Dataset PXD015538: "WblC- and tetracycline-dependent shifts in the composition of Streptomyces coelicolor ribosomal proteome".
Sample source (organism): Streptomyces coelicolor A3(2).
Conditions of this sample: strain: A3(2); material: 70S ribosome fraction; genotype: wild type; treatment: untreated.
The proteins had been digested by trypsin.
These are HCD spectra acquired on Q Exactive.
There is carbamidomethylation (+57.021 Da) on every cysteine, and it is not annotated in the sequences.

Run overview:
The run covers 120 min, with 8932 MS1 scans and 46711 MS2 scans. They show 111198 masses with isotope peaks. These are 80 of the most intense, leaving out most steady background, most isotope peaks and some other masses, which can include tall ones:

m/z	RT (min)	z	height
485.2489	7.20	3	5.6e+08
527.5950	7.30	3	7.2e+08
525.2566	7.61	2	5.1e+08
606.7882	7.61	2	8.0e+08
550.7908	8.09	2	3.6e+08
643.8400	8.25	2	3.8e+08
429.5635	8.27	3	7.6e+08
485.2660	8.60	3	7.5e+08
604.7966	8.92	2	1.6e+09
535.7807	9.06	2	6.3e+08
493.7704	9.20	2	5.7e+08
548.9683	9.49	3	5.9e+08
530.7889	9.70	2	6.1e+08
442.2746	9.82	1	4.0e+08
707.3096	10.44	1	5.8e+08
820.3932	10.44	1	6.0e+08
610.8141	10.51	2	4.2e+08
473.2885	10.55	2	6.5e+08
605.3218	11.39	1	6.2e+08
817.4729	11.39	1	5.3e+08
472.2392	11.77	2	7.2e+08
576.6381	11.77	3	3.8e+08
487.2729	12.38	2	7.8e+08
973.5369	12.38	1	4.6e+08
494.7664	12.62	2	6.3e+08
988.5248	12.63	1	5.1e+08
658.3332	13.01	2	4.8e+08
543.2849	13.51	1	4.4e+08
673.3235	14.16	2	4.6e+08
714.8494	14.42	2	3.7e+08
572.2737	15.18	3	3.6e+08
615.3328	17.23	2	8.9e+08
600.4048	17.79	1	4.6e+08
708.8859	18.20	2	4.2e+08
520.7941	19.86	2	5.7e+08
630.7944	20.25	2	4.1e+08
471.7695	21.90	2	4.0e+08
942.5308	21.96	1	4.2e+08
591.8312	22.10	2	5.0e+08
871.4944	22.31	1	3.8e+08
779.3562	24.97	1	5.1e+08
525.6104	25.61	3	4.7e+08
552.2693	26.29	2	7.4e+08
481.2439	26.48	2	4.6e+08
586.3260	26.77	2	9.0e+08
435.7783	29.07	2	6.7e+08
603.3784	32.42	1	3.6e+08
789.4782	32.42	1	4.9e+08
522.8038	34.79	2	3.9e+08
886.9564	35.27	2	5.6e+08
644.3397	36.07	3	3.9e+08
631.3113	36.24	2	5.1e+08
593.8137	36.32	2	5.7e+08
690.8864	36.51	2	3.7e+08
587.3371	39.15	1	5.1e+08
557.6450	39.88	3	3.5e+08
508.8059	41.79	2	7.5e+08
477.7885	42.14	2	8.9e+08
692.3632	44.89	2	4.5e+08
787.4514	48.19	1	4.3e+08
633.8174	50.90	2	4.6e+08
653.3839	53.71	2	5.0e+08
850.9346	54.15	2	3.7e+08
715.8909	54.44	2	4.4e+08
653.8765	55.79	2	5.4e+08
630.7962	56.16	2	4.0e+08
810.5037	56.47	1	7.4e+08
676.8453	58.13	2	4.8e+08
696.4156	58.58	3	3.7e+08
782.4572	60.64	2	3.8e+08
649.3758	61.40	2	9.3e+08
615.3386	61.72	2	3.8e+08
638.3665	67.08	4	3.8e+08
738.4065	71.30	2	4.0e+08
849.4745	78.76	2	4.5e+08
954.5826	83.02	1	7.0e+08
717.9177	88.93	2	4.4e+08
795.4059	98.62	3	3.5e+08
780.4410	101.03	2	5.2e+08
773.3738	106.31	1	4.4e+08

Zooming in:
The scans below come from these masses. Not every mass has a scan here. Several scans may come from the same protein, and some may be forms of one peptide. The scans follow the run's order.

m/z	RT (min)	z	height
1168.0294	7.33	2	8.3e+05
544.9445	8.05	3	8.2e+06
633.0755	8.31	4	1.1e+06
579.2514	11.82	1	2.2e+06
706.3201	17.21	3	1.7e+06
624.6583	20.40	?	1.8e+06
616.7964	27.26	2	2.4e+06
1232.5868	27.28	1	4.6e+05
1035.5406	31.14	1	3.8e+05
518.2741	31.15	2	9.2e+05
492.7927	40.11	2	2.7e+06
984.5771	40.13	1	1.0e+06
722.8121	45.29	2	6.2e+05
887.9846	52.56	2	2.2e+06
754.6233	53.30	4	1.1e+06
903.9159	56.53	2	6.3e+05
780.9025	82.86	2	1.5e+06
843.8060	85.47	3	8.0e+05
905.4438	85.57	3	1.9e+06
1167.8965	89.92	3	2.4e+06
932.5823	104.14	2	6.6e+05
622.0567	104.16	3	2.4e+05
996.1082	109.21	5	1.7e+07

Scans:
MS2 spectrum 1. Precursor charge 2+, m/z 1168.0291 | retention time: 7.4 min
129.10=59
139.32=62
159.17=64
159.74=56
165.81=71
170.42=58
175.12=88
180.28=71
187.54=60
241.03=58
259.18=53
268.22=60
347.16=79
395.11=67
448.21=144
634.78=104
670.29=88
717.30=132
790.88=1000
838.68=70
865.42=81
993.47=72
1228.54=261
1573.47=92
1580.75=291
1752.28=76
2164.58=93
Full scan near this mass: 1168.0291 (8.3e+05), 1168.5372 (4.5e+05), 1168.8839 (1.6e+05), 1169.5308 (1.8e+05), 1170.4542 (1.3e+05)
First choice: AVSSSPQHAQNPGQTQPGDSGER
Match confidence: 90%
Fragment ions: 1228.54 is y12 | 448.21 is y4 | 717.30 is y7 | 175.12 is y1 | 865.42 is b9 | 993.47 is b10

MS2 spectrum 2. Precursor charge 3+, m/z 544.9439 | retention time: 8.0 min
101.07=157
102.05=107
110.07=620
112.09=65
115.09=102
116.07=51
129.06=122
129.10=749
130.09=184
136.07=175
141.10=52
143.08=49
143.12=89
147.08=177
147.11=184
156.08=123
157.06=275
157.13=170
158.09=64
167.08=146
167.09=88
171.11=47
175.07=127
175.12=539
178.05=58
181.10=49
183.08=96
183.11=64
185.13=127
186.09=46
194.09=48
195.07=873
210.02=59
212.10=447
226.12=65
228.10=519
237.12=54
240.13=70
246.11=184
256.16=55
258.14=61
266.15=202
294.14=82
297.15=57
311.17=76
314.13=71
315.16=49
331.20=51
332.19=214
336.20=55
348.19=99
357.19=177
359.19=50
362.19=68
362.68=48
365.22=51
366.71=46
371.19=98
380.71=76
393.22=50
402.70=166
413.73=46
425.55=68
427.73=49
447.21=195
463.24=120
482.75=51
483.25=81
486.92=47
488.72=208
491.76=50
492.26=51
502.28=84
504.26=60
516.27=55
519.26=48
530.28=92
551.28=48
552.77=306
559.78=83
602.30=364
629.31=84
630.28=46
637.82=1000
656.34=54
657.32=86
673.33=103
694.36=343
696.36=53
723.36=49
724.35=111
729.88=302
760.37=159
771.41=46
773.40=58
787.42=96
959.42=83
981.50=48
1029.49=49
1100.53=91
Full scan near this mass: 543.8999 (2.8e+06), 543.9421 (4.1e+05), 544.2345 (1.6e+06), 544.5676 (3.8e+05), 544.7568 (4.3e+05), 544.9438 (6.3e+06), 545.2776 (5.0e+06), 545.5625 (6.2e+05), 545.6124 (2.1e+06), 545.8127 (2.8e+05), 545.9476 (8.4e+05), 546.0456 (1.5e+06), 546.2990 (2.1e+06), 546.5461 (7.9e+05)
First choice: SSAIAVKGDREQTDR
Match confidence: 99%
Fragment ions: 637.82 is y11^2 | 175.12 is y1 | 228.10 is b3-H2O | 602.30 is y10^2 | 694.36 is y12^2 | 552.77 is y9^2 | 729.88 is y13^2 | 157.06 is b2-H2O | 488.72 is y8^2 | 246.11 is b3 | 147.08 is a2 | 402.70 is y6^2 | 101.07 is imm(Q) | 175.07 is b2 | 463.24 is y12^3 | 102.05 is imm(E) | 629.31 is y11-NH3^2 | 959.42 is y8-NH3 | 112.09 is imm(R-NH3) | 158.09 is y1-NH3 | 773.40 is y14^2 | 256.16 is int(AIA) | 331.20 is a4 | 359.19 is b4 | 486.92 is y13^3 | 630.28 is y5-H2O

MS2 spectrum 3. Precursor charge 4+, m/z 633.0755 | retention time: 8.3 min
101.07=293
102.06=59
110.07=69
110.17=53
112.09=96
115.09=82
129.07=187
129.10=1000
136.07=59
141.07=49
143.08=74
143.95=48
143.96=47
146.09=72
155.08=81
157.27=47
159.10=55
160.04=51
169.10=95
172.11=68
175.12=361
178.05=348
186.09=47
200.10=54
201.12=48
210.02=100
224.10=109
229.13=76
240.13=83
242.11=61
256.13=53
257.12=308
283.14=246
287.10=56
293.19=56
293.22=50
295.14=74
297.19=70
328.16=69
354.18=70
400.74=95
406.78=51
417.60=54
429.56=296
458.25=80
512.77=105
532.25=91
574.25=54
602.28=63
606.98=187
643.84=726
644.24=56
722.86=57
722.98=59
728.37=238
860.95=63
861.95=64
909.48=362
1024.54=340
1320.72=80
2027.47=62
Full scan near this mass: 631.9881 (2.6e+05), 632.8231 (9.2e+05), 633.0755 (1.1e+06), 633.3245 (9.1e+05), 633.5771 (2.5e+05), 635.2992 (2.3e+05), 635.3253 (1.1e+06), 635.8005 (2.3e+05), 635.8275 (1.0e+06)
First choice: AGQAAGPSAPGQQSPAKPAKGSTGPGPR via the M+1 peak
Match confidence: 90%
Fragment ions: 909.48 is y19^2 | 175.12 is y1 | 1024.54 is y11 | 257.12 is b3 | 101.07 is a2 | 283.14 is int(PGQ) | 728.37 is y8 | 129.07 is b2 | 224.10 is int(GPS-H2O) | 512.77 is y11^2 | 112.09 is imm(R-NH3) | 1320.72 is y14 | 229.13 is a3 | 354.18 is int(APGQ) | 297.19 is int(PAK) | 328.16 is b4 | 860.95 is y18^2 | 242.11 is int(GPS) | 200.10 is int(AAG) | 256.13 is int(PSA)

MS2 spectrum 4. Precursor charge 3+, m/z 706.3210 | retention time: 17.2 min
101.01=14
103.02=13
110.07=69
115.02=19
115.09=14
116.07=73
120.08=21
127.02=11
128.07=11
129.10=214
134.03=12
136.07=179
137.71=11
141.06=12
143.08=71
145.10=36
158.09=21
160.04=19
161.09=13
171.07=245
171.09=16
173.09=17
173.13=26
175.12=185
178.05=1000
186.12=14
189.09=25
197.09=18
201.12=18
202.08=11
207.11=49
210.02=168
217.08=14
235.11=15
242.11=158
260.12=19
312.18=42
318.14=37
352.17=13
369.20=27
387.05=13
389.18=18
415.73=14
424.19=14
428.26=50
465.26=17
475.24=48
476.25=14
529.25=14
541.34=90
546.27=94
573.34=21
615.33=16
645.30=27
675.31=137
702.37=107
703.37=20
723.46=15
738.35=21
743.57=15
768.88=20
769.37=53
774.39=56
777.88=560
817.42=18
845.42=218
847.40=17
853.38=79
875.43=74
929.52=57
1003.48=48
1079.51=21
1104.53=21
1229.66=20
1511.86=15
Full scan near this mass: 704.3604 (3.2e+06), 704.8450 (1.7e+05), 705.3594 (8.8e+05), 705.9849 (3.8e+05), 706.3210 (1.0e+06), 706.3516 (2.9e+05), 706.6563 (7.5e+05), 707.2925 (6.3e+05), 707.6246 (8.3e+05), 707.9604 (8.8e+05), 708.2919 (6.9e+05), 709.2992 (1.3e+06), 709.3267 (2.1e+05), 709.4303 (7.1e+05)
First choice: STAYTATDNSTQTVEAYHR via the M+1 peak
Match confidence: 98%
Fragment ions: 171.07 is b2-H2O | 175.12 is y1 | 136.07 is imm(Y) | 242.11 is b3-H2O | 675.31 is y5 | 546.27 is y4 | 875.43 is y7 | 110.07 is imm(H) | 774.39 is y6 | 475.24 is y3 | 1003.48 is y8 | 312.18 is y2 | 189.09 is b2 | 1104.53 is y9 | 158.09 is y1-NH3 | 260.12 is b3 | 529.25 is y4-NH3 | 161.09 is a2

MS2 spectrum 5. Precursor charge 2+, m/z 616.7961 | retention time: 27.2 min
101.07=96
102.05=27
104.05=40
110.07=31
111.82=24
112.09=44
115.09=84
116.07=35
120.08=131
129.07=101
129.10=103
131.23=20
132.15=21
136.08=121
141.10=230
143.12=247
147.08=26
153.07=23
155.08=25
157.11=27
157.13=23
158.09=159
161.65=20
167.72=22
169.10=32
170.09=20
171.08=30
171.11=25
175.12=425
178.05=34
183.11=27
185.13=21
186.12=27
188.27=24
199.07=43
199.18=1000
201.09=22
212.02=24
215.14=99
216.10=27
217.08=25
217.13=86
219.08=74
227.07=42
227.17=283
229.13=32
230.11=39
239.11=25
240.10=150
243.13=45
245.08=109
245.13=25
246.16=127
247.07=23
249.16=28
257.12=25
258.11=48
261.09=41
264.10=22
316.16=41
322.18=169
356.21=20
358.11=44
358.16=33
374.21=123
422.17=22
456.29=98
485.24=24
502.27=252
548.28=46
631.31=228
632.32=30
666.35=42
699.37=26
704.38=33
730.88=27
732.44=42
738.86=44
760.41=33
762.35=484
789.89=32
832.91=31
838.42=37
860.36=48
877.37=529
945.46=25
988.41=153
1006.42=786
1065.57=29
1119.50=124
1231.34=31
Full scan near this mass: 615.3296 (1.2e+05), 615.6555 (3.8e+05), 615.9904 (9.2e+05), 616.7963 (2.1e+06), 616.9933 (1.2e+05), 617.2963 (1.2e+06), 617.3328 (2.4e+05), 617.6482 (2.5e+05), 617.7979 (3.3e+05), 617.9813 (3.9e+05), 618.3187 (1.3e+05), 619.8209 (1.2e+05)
First choice: LLEDMEQQAR
Match confidence: 99%
Fragment ions: 199.18 is a2 | 1006.42 is y8 | 877.37 is y7 | 762.35 is y6 | 175.12 is y1 | 227.17 is b2 | 502.27 is y4 | 631.31 is y5 | 158.09 is y1-NH3 | 988.41 is y8-H2O | 240.10 is int(EQ-H2O) | 246.16 is y2 | 1119.50 is y9 | 374.21 is y3 | 245.08 is int(ED) | 215.14 is int(LE-CO) | 101.07 is imm(Q) | 219.08 is int(DM-CO) | 860.36 is y7-NH3 | 258.11 is int(EQ) | 243.13 is int(LE) | 112.09 is imm(R-NH3) | 227.07 is int(ED-H2O) | 316.16 is y5^2 | 261.09 is int(ME) | 104.05 is imm(M) | 230.11 is int(EQ-CO) | 358.16 is int(LED) | 229.13 is y2-NH3 | 102.05 is imm(E) | 157.11 is y1-H2O | 257.12 is int(QQ) | 217.08 is int(ED-CO) | 485.24 is y4-NH3 | 247.07 is int(DM) | 356.21 is b3

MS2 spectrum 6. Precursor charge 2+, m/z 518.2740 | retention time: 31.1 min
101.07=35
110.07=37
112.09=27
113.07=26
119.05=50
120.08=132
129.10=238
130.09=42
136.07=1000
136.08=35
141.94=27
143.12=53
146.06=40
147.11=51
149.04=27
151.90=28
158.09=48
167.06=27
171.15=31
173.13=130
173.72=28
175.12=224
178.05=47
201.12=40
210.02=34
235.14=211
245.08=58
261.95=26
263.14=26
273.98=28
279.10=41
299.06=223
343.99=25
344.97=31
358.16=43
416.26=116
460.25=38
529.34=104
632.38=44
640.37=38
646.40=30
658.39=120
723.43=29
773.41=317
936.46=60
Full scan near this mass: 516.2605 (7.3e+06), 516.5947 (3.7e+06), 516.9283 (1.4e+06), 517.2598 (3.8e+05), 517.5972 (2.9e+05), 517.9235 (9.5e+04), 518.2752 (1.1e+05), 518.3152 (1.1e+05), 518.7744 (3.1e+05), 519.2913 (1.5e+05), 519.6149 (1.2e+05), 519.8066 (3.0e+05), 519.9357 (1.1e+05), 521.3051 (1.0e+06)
First choice: VYDEIAAVR
Match confidence: 99%
Fragment ions: 136.07 is imm(Y) | 773.41 is y7 | 175.12 is y1 | 235.14 is a2 | 658.39 is y6 | 416.26 is y4 | 529.34 is y5 | 936.46 is y8 | 245.08 is int(DE) | 158.09 is y1-NH3 | 358.16 is int(DEI) | 279.10 is int(YD) | 640.37 is y6-H2O | 112.09 is imm(R-NH3) | 263.14 is b2

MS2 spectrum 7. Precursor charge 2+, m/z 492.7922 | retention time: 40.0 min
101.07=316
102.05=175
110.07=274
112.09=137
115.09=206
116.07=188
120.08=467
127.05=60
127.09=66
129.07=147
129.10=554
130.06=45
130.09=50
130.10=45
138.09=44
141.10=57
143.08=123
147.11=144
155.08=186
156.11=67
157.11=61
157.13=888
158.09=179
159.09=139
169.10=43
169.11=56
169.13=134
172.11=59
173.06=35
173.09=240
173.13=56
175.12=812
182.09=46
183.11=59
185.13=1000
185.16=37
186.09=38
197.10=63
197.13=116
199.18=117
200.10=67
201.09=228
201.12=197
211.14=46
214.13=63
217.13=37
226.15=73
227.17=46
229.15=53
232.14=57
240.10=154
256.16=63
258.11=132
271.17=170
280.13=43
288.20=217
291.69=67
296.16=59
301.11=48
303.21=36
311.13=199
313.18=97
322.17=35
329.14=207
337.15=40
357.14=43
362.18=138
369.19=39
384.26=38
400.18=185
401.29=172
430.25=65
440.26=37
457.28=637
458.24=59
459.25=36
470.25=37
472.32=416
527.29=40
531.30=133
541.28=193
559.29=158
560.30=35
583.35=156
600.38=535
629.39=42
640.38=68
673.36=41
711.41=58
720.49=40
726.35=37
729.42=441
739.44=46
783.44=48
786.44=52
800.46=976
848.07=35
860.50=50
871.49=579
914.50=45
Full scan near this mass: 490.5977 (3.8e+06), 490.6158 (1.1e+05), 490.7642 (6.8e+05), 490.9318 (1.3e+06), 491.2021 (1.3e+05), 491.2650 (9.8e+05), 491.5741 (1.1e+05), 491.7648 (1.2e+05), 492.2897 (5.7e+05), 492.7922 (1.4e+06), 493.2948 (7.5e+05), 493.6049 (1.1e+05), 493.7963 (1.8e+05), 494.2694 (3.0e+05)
First choice: LAAEQALLR
Match confidence: 99%
Fragment ions: 185.13 is b2 | 800.46 is y7 | 157.13 is a2 | 175.12 is y1 | 871.49 is y8 | 600.38 is y5 | 729.42 is y6 | 472.32 is y4 | 101.07 is imm(Q) | 173.09 is int(AE-CO) | 201.09 is int(AE) | 288.20 is y2 | 329.14 is int(AEQ) | 115.09 is int(AA-CO) | 311.13 is int(AEQ-H2O) | 400.18 is int(AAEQ) | 158.09 is y1-NH3 | 102.05 is imm(E) | 401.29 is y3 | 271.17 is y2-NH3 | 583.35 is y5-NH3 | 240.10 is int(EQ-H2O) | 112.09 is imm(R-NH3) | 258.11 is int(EQ) | 143.08 is int(AA) | 199.18 is int(LL-CO) | 313.18 is int(QAL) | 200.10 is int(QA) | 256.16 is b3 | 157.11 is y1-H2O | 172.11 is int(QA-CO) | 711.41 is y6-H2O | 227.17 is int(LL) | 384.26 is y3-NH3

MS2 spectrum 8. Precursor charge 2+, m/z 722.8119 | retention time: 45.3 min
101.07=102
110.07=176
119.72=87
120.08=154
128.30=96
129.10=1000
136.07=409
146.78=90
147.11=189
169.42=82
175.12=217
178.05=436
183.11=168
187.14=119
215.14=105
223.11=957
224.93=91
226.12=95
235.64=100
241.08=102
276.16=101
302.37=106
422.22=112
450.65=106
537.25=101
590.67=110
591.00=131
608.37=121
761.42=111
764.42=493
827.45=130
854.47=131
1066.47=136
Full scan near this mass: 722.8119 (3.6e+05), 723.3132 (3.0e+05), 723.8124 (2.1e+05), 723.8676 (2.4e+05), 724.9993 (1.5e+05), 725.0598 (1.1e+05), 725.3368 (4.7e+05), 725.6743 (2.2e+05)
First choice: SYQDWLDDSSTK
Match confidence: 80%
Fragment ions: 129.10 is y1-H2O | 223.11 is a2 | 136.07 is imm(Y) | 147.11 is y1 | 1066.47 is y9 | 422.22 is y4 | 101.07 is imm(Q) | 537.25 is y5

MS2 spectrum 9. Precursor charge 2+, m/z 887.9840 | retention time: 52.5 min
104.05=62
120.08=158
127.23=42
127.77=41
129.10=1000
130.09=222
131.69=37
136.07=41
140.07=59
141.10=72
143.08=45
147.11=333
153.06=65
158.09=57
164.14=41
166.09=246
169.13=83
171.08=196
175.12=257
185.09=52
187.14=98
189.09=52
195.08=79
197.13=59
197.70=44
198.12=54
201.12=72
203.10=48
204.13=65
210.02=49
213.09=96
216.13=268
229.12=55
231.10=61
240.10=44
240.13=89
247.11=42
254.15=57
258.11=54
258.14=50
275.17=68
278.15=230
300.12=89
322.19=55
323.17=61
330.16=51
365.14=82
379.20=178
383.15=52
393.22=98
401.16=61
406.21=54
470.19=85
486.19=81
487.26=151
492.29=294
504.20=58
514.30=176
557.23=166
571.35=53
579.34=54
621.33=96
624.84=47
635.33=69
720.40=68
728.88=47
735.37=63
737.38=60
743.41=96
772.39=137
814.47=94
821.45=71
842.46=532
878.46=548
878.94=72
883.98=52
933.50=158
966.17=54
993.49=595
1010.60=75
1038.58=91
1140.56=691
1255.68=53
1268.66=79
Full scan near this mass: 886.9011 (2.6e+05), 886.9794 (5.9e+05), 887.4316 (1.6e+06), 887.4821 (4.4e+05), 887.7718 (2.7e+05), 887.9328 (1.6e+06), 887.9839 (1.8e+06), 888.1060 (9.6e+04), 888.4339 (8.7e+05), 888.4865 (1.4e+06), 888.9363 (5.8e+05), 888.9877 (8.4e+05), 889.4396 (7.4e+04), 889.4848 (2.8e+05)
First choice: LSGLRDTVPVGSTLTMK
Match confidence: 99%
Fragment ions: 129.10 is y1-H2O | 842.46 is b8 | 147.11 is y1 | 492.29 is y4 | 278.15 is y2 | 130.09 is y1-NH3 | 379.20 is y3 | 933.50 is y9 | 743.41 is b7 | 814.47 is a8 | 1038.58 is b10 | 240.13 is b3-H2O | 1010.60 is a10 | 201.12 is b2 | 104.05 is imm(M) | 737.38 is y7 | 254.15 is int(PVG) | 258.14 is b3 | 624.84 is y12^2
Probably mixed in: ETSTSKFDGTVEVAFR [z=2] - 175.12 is y1 | 231.10 is b2 | 322.19 is y2 | 393.22 is y3 | 621.33 is y5 | 720.40 is y6 | 821.45 is y7 | 993.49 is y9 | 1140.56 is y10 | 1268.66 is y11

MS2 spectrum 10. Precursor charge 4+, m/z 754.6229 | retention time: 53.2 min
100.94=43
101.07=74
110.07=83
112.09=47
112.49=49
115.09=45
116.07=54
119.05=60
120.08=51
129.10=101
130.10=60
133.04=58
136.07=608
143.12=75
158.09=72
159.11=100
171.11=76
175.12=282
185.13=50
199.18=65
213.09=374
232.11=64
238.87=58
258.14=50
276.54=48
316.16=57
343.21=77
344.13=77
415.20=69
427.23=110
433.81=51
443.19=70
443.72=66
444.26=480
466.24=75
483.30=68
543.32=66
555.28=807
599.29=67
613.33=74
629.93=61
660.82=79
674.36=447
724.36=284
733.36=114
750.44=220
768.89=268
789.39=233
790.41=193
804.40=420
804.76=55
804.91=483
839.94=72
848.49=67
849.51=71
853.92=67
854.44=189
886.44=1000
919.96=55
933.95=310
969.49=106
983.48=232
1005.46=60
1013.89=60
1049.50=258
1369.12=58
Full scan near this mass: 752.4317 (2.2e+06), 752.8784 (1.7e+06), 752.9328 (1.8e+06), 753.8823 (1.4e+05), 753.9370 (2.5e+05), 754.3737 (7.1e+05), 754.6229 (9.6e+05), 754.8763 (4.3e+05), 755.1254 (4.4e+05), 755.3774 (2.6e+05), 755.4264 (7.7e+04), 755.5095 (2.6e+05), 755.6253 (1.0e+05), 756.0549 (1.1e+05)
First choice: SVRPDPTDRTAPATAAVCVYPDMVPTAR via the M+1 peak
Match confidence: 90%
Fragment ions: 886.44 is y8 | 555.28 is b5 | 136.07 is imm(Y) | 804.91 is b16^2 isotope | 444.26 is y4 | 674.36 is y6 | 804.40 is b16^2 | 213.09 is int(PD) | 933.95 is b18^2 | 724.36 is b14-H2O^2 | 175.12 is y1 | 768.89 is b15^2 | 1049.50 is y9 | 789.39 is y7 | 983.48 is b19^2 | 733.36 is b14^2 | 427.23 is y4-NH3 | 159.11 is a2 | 343.21 is b3 | 344.13 is int(PDM) | 171.11 is int(AV) | 143.12 is int(AV-CO) | 466.24 is int(RPDP) | 158.09 is y1-NH3 | 443.19 is int(PDMV) | 853.92 is b17^2 | 443.72 is y8^2 | 543.32 is y5 | 133.04 is imm(C(cam)) | 112.09 is imm(R-NH3)

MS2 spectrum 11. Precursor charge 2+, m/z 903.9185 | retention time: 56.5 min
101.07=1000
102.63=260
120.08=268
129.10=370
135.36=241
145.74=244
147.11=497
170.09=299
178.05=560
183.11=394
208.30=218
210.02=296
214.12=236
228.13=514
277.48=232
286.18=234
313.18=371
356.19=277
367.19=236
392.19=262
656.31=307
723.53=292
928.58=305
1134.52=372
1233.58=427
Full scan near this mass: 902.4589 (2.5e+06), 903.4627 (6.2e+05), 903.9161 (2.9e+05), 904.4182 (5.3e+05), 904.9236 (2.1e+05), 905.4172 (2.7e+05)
First choice: INQSMDDIQQLENMK
Match confidence: 90%
Fragment ions: 101.07 is imm(Q) | 228.13 is b2 | 147.11 is y1 | 1233.58 is y10 | 129.10 is y1-H2O | 356.19 is b3 | 392.19 is y3

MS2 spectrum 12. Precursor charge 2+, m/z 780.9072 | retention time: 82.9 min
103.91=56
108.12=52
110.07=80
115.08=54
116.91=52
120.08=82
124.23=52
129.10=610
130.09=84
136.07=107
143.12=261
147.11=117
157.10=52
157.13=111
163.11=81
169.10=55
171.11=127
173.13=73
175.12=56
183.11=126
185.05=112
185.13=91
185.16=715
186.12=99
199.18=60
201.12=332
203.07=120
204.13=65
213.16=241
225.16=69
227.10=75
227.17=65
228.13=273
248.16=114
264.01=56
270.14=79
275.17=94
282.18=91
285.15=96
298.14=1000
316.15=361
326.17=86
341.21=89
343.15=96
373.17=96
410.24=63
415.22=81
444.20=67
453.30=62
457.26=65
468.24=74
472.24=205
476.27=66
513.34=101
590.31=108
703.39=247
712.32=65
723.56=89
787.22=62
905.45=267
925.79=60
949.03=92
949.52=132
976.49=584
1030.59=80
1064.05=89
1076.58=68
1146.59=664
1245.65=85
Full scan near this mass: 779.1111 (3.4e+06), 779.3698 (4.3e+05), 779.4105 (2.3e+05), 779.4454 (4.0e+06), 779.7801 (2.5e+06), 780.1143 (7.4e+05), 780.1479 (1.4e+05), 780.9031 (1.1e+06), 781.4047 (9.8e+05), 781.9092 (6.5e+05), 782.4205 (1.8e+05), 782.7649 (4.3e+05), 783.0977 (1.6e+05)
First choice: DSLVGIASDLNDLTK
Match confidence: 99%
Fragment ions: 298.14 is b3-H2O | 185.16 is int(LV-CO) | 1146.59 is y11 | 129.10 is y1-H2O | 976.49 is y9 | 316.15 is b3 | 201.12 is int(SL) | 228.13 is int(LN) | 905.45 is y8 | 143.12 is int(GI-CO) | 703.39 is y6 | 213.16 is int(LV) | 472.24 is b5 | 171.11 is int(GI) | 183.11 is int(SL-H2O) | 203.07 is b2 | 147.11 is y1 | 248.16 is y2 | 185.05 is b2-H2O | 157.13 is int(IA-CO) | 590.31 is y5 | 185.13 is int(IA) | 341.21 is int(VGIA) | 1245.65 is y12 | 130.09 is y1-NH3 | 415.22 is b4 | 173.13 is int(SL-CO) | 476.27 is y4 | 157.10 is int(VG)

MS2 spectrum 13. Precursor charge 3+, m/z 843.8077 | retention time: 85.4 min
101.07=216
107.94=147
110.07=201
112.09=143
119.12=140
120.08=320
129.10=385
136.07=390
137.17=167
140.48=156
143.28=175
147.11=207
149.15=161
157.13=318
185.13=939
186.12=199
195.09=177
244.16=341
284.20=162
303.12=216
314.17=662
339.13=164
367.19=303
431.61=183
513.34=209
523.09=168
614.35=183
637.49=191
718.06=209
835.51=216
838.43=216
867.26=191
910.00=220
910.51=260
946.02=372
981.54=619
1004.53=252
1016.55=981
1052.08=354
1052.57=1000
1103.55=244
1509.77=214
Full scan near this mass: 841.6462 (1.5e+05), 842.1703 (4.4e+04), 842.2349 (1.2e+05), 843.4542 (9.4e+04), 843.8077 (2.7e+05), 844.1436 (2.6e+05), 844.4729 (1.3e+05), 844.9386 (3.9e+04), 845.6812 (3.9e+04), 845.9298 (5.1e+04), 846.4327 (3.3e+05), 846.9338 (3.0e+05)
First choice: LAELAAAAGEDRLLATAGPVLTHLR
Match confidence: 90%
Fragment ions: 1016.55 is y20^2 | 185.13 is b2 | 314.17 is b3 | 946.02 is b20^2 | 1052.08 is y21^2 | 157.13 is a2 | 910.00 is y17^2 | 835.51 is y7 | 110.07 is imm(H) | 112.09 is imm(R-NH3)

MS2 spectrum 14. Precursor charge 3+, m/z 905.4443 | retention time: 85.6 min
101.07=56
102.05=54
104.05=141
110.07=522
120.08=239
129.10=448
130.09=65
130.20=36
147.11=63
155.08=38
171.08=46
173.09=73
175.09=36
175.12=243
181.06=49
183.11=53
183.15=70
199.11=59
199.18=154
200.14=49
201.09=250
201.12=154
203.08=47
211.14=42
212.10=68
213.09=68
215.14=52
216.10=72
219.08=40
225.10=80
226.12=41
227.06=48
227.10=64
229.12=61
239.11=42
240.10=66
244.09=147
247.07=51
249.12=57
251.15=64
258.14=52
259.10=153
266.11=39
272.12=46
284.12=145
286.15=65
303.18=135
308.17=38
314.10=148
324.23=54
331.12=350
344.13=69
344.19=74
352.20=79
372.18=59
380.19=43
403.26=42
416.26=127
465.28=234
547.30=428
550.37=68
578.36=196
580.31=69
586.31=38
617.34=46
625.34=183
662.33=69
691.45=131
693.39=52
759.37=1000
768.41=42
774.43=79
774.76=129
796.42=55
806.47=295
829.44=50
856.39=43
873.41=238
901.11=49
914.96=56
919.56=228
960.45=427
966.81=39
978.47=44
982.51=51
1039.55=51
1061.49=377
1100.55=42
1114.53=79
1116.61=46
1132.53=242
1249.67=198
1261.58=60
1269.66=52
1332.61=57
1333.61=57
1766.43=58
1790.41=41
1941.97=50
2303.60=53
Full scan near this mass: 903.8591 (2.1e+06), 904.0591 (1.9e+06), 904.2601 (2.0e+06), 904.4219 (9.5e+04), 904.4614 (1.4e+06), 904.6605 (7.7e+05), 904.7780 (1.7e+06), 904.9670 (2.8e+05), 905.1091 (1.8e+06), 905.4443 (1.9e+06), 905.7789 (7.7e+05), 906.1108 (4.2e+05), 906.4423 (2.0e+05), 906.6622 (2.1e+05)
First choice: LITHLLDLSQDMAEATSNPDMIQR via the M+2 peak
Match confidence: 99%
Fragment ions: 759.37 is y6 | 110.07 is imm(H) | 547.30 is y4 | 960.45 is y8 | 1061.49 is y9 | 331.12 is int(SQD) | 806.47 is b7 | 201.09 is int(AE) | 175.12 is y1 | 1132.53 is y10 | 873.41 is y7 | 465.28 is b4 | 919.56 is b8 | 1249.67 is b11 | 578.36 is b5 | 625.34 is b11^2 | 201.12 is int(LS) | 199.18 is a2 | 244.09 is int(QD) | 104.05 is imm(M) | 303.18 is y2 | 691.45 is b6 | 416.26 is y3 | 352.20 is int(ITH) | 1114.53 is y10-H2O | 173.09 is int(AT) | 216.10 is int(SQ) | 344.13 is int(PDM) | 662.33 is y5 | 213.09 is int(PD) | 212.10 is int(NP) | 550.37 is a5 | 286.15 is y2-NH3 | 251.15 is int(HL) | 229.12 is int(LD) | 1261.58 is y11 | 1333.61 is y12 isotope | 1332.61 is y12 | 101.07 is imm(Q) | 102.05 is imm(E) | 183.11 is int(LS-H2O) | 215.14 is int(IT) | 247.07 is int(DM) | 203.08 is int(MA) | 272.12 is int(AEA) | 856.39 is y7-NH3 | 380.19 is y6^2 | 239.11 is int(TH) | 219.08 is int(DM-CO) | 155.08 is int(AT-H2O) | 175.09 is int(MA-CO)

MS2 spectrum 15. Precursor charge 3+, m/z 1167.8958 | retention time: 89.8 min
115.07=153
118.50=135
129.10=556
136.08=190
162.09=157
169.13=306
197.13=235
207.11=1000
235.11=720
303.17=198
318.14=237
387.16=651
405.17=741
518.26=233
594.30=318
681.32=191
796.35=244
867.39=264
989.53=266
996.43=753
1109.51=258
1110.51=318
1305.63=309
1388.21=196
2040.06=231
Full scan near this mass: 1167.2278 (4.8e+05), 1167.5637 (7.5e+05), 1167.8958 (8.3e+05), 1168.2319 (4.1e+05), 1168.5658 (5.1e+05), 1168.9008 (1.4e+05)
First choice: SFTSIYGDGAEDLLKPISEGNPVIEASDQYAGR via the M+2 peak
Match confidence: 85%
Fragment ions: 207.11 is a2 | 996.43 is y9 | 405.17 is b4-H2O | 235.11 is b2 | 1110.51 is y10 isotope | 594.30 is y5 | 1305.63 is y12 | 169.13 is int(PV-CO) | 867.39 is y8 | 1109.51 is y10 | 796.35 is y7 | 318.14 is b3-H2O | 197.13 is int(PV) | 518.26 is b5-H2O | 303.17 is y3 | 681.32 is b6-H2O | 136.08 is imm(Y)

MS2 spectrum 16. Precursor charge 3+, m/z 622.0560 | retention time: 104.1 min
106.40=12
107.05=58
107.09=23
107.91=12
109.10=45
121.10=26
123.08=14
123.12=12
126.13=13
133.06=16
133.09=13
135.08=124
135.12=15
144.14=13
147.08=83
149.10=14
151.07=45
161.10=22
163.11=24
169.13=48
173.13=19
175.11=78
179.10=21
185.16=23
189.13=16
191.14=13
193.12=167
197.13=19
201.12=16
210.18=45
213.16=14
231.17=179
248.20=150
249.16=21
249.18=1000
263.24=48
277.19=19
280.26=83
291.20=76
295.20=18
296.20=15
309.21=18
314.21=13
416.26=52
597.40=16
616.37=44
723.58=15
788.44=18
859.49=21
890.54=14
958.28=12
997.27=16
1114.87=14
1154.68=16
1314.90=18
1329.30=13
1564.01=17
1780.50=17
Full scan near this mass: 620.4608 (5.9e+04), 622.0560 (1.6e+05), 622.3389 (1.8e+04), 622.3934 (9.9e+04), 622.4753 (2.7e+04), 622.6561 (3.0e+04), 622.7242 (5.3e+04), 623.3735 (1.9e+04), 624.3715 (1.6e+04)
First choice: LVSLLALPVVAATSLGALR
Match confidence: 90%
Fragment ions: 416.26 is y4 | 616.37 is y6 | 185.16 is a2 | 859.49 is y9 | 788.44 is y8 | 1154.68 is y12 | 597.40 is b6 | 213.16 is b2

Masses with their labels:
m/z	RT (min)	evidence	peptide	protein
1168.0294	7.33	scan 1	AVSSSPQHAQNPGQTQPGDSGER	cvnA1
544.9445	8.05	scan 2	SSAIAVKGDREQTDR	cvnA1
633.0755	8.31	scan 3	AGQAAGPSAPGQQSPAKPAKGSTGPGPR via the M+1 peak	cvnA1
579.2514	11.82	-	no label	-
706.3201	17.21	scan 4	STAYTATDNSTQTVEAYHR via the M+1 peak	cvnA1
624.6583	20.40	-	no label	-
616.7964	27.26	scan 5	LLEDMEQQAR	cvnA1
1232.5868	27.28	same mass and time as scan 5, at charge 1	LLEDMEQQAR	cvnA1
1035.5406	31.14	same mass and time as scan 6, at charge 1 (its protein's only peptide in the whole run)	VYDEIAAVR	Deoxyribose-phosphate aldolase (Q9AD83) (rests on one peptide)
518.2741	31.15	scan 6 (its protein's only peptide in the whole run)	VYDEIAAVR	Deoxyribose-phosphate aldolase (Q9AD83) (rests on one peptide)
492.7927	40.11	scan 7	LAAEQALLR	cvnA1
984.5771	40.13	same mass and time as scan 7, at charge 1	LAAEQALLR	cvnA1
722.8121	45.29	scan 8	SYQDWLDDSSTK (uncertain)	cvnA1, if the peptide is right
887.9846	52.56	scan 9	LSGLRDTVPVGSTLTMK	Regulator (O86533)
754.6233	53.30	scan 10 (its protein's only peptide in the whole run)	SVRPDPTDRTAPATAAVCVYPDMVPTAR via the M+1 peak	Deoxyribose-phosphate aldolase (Q9AD83) (rests on one peptide)
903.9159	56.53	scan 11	INQSMDDIQQLENMK	cvnA1
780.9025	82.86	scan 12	DSLVGIASDLNDLTK	cvnA1
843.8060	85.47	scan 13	LAELAAAAGEDRLLATAGPVLTHLR	Regulator (O86533)
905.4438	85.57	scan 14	LITHLLDLSQDMAEATSNPDMIQR via the M+2 peak	cvnA1
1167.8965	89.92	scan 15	SFTSIYGDGAEDLLKPISEGNPVIEASDQYAGR via the M+2 peak	cvnA1
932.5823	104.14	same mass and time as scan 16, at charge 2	LVSLLALPVVAATSLGALR	cvnA1
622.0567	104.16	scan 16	LVSLLALPVVAATSLGALR	cvnA1
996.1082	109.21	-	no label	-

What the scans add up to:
- Scans 1, 2, 3, 4, 5, 7, 11, 12, 14, 15 and 16: 11 peptides of histidine kinase (cvnA1, O86525). These scans cover residues 25-75, 87-120, 153-167, 193-207, 210-252, 308-340, 377-386 and 487-495 of its 1329 residues. Scan 8 may belong here too.
- Scans 6 and 10: 2 peptides of Deoxyribose-phosphate aldolase (SCO4914, Q9AD83). These scans cover residues 97-124 and 183-191 of its 331 residues.
- Scans 9 and 13: 2 peptides of Regulator (SCO5552, O86533). These scans cover residues 68-92 and 118-134 of its 238 residues.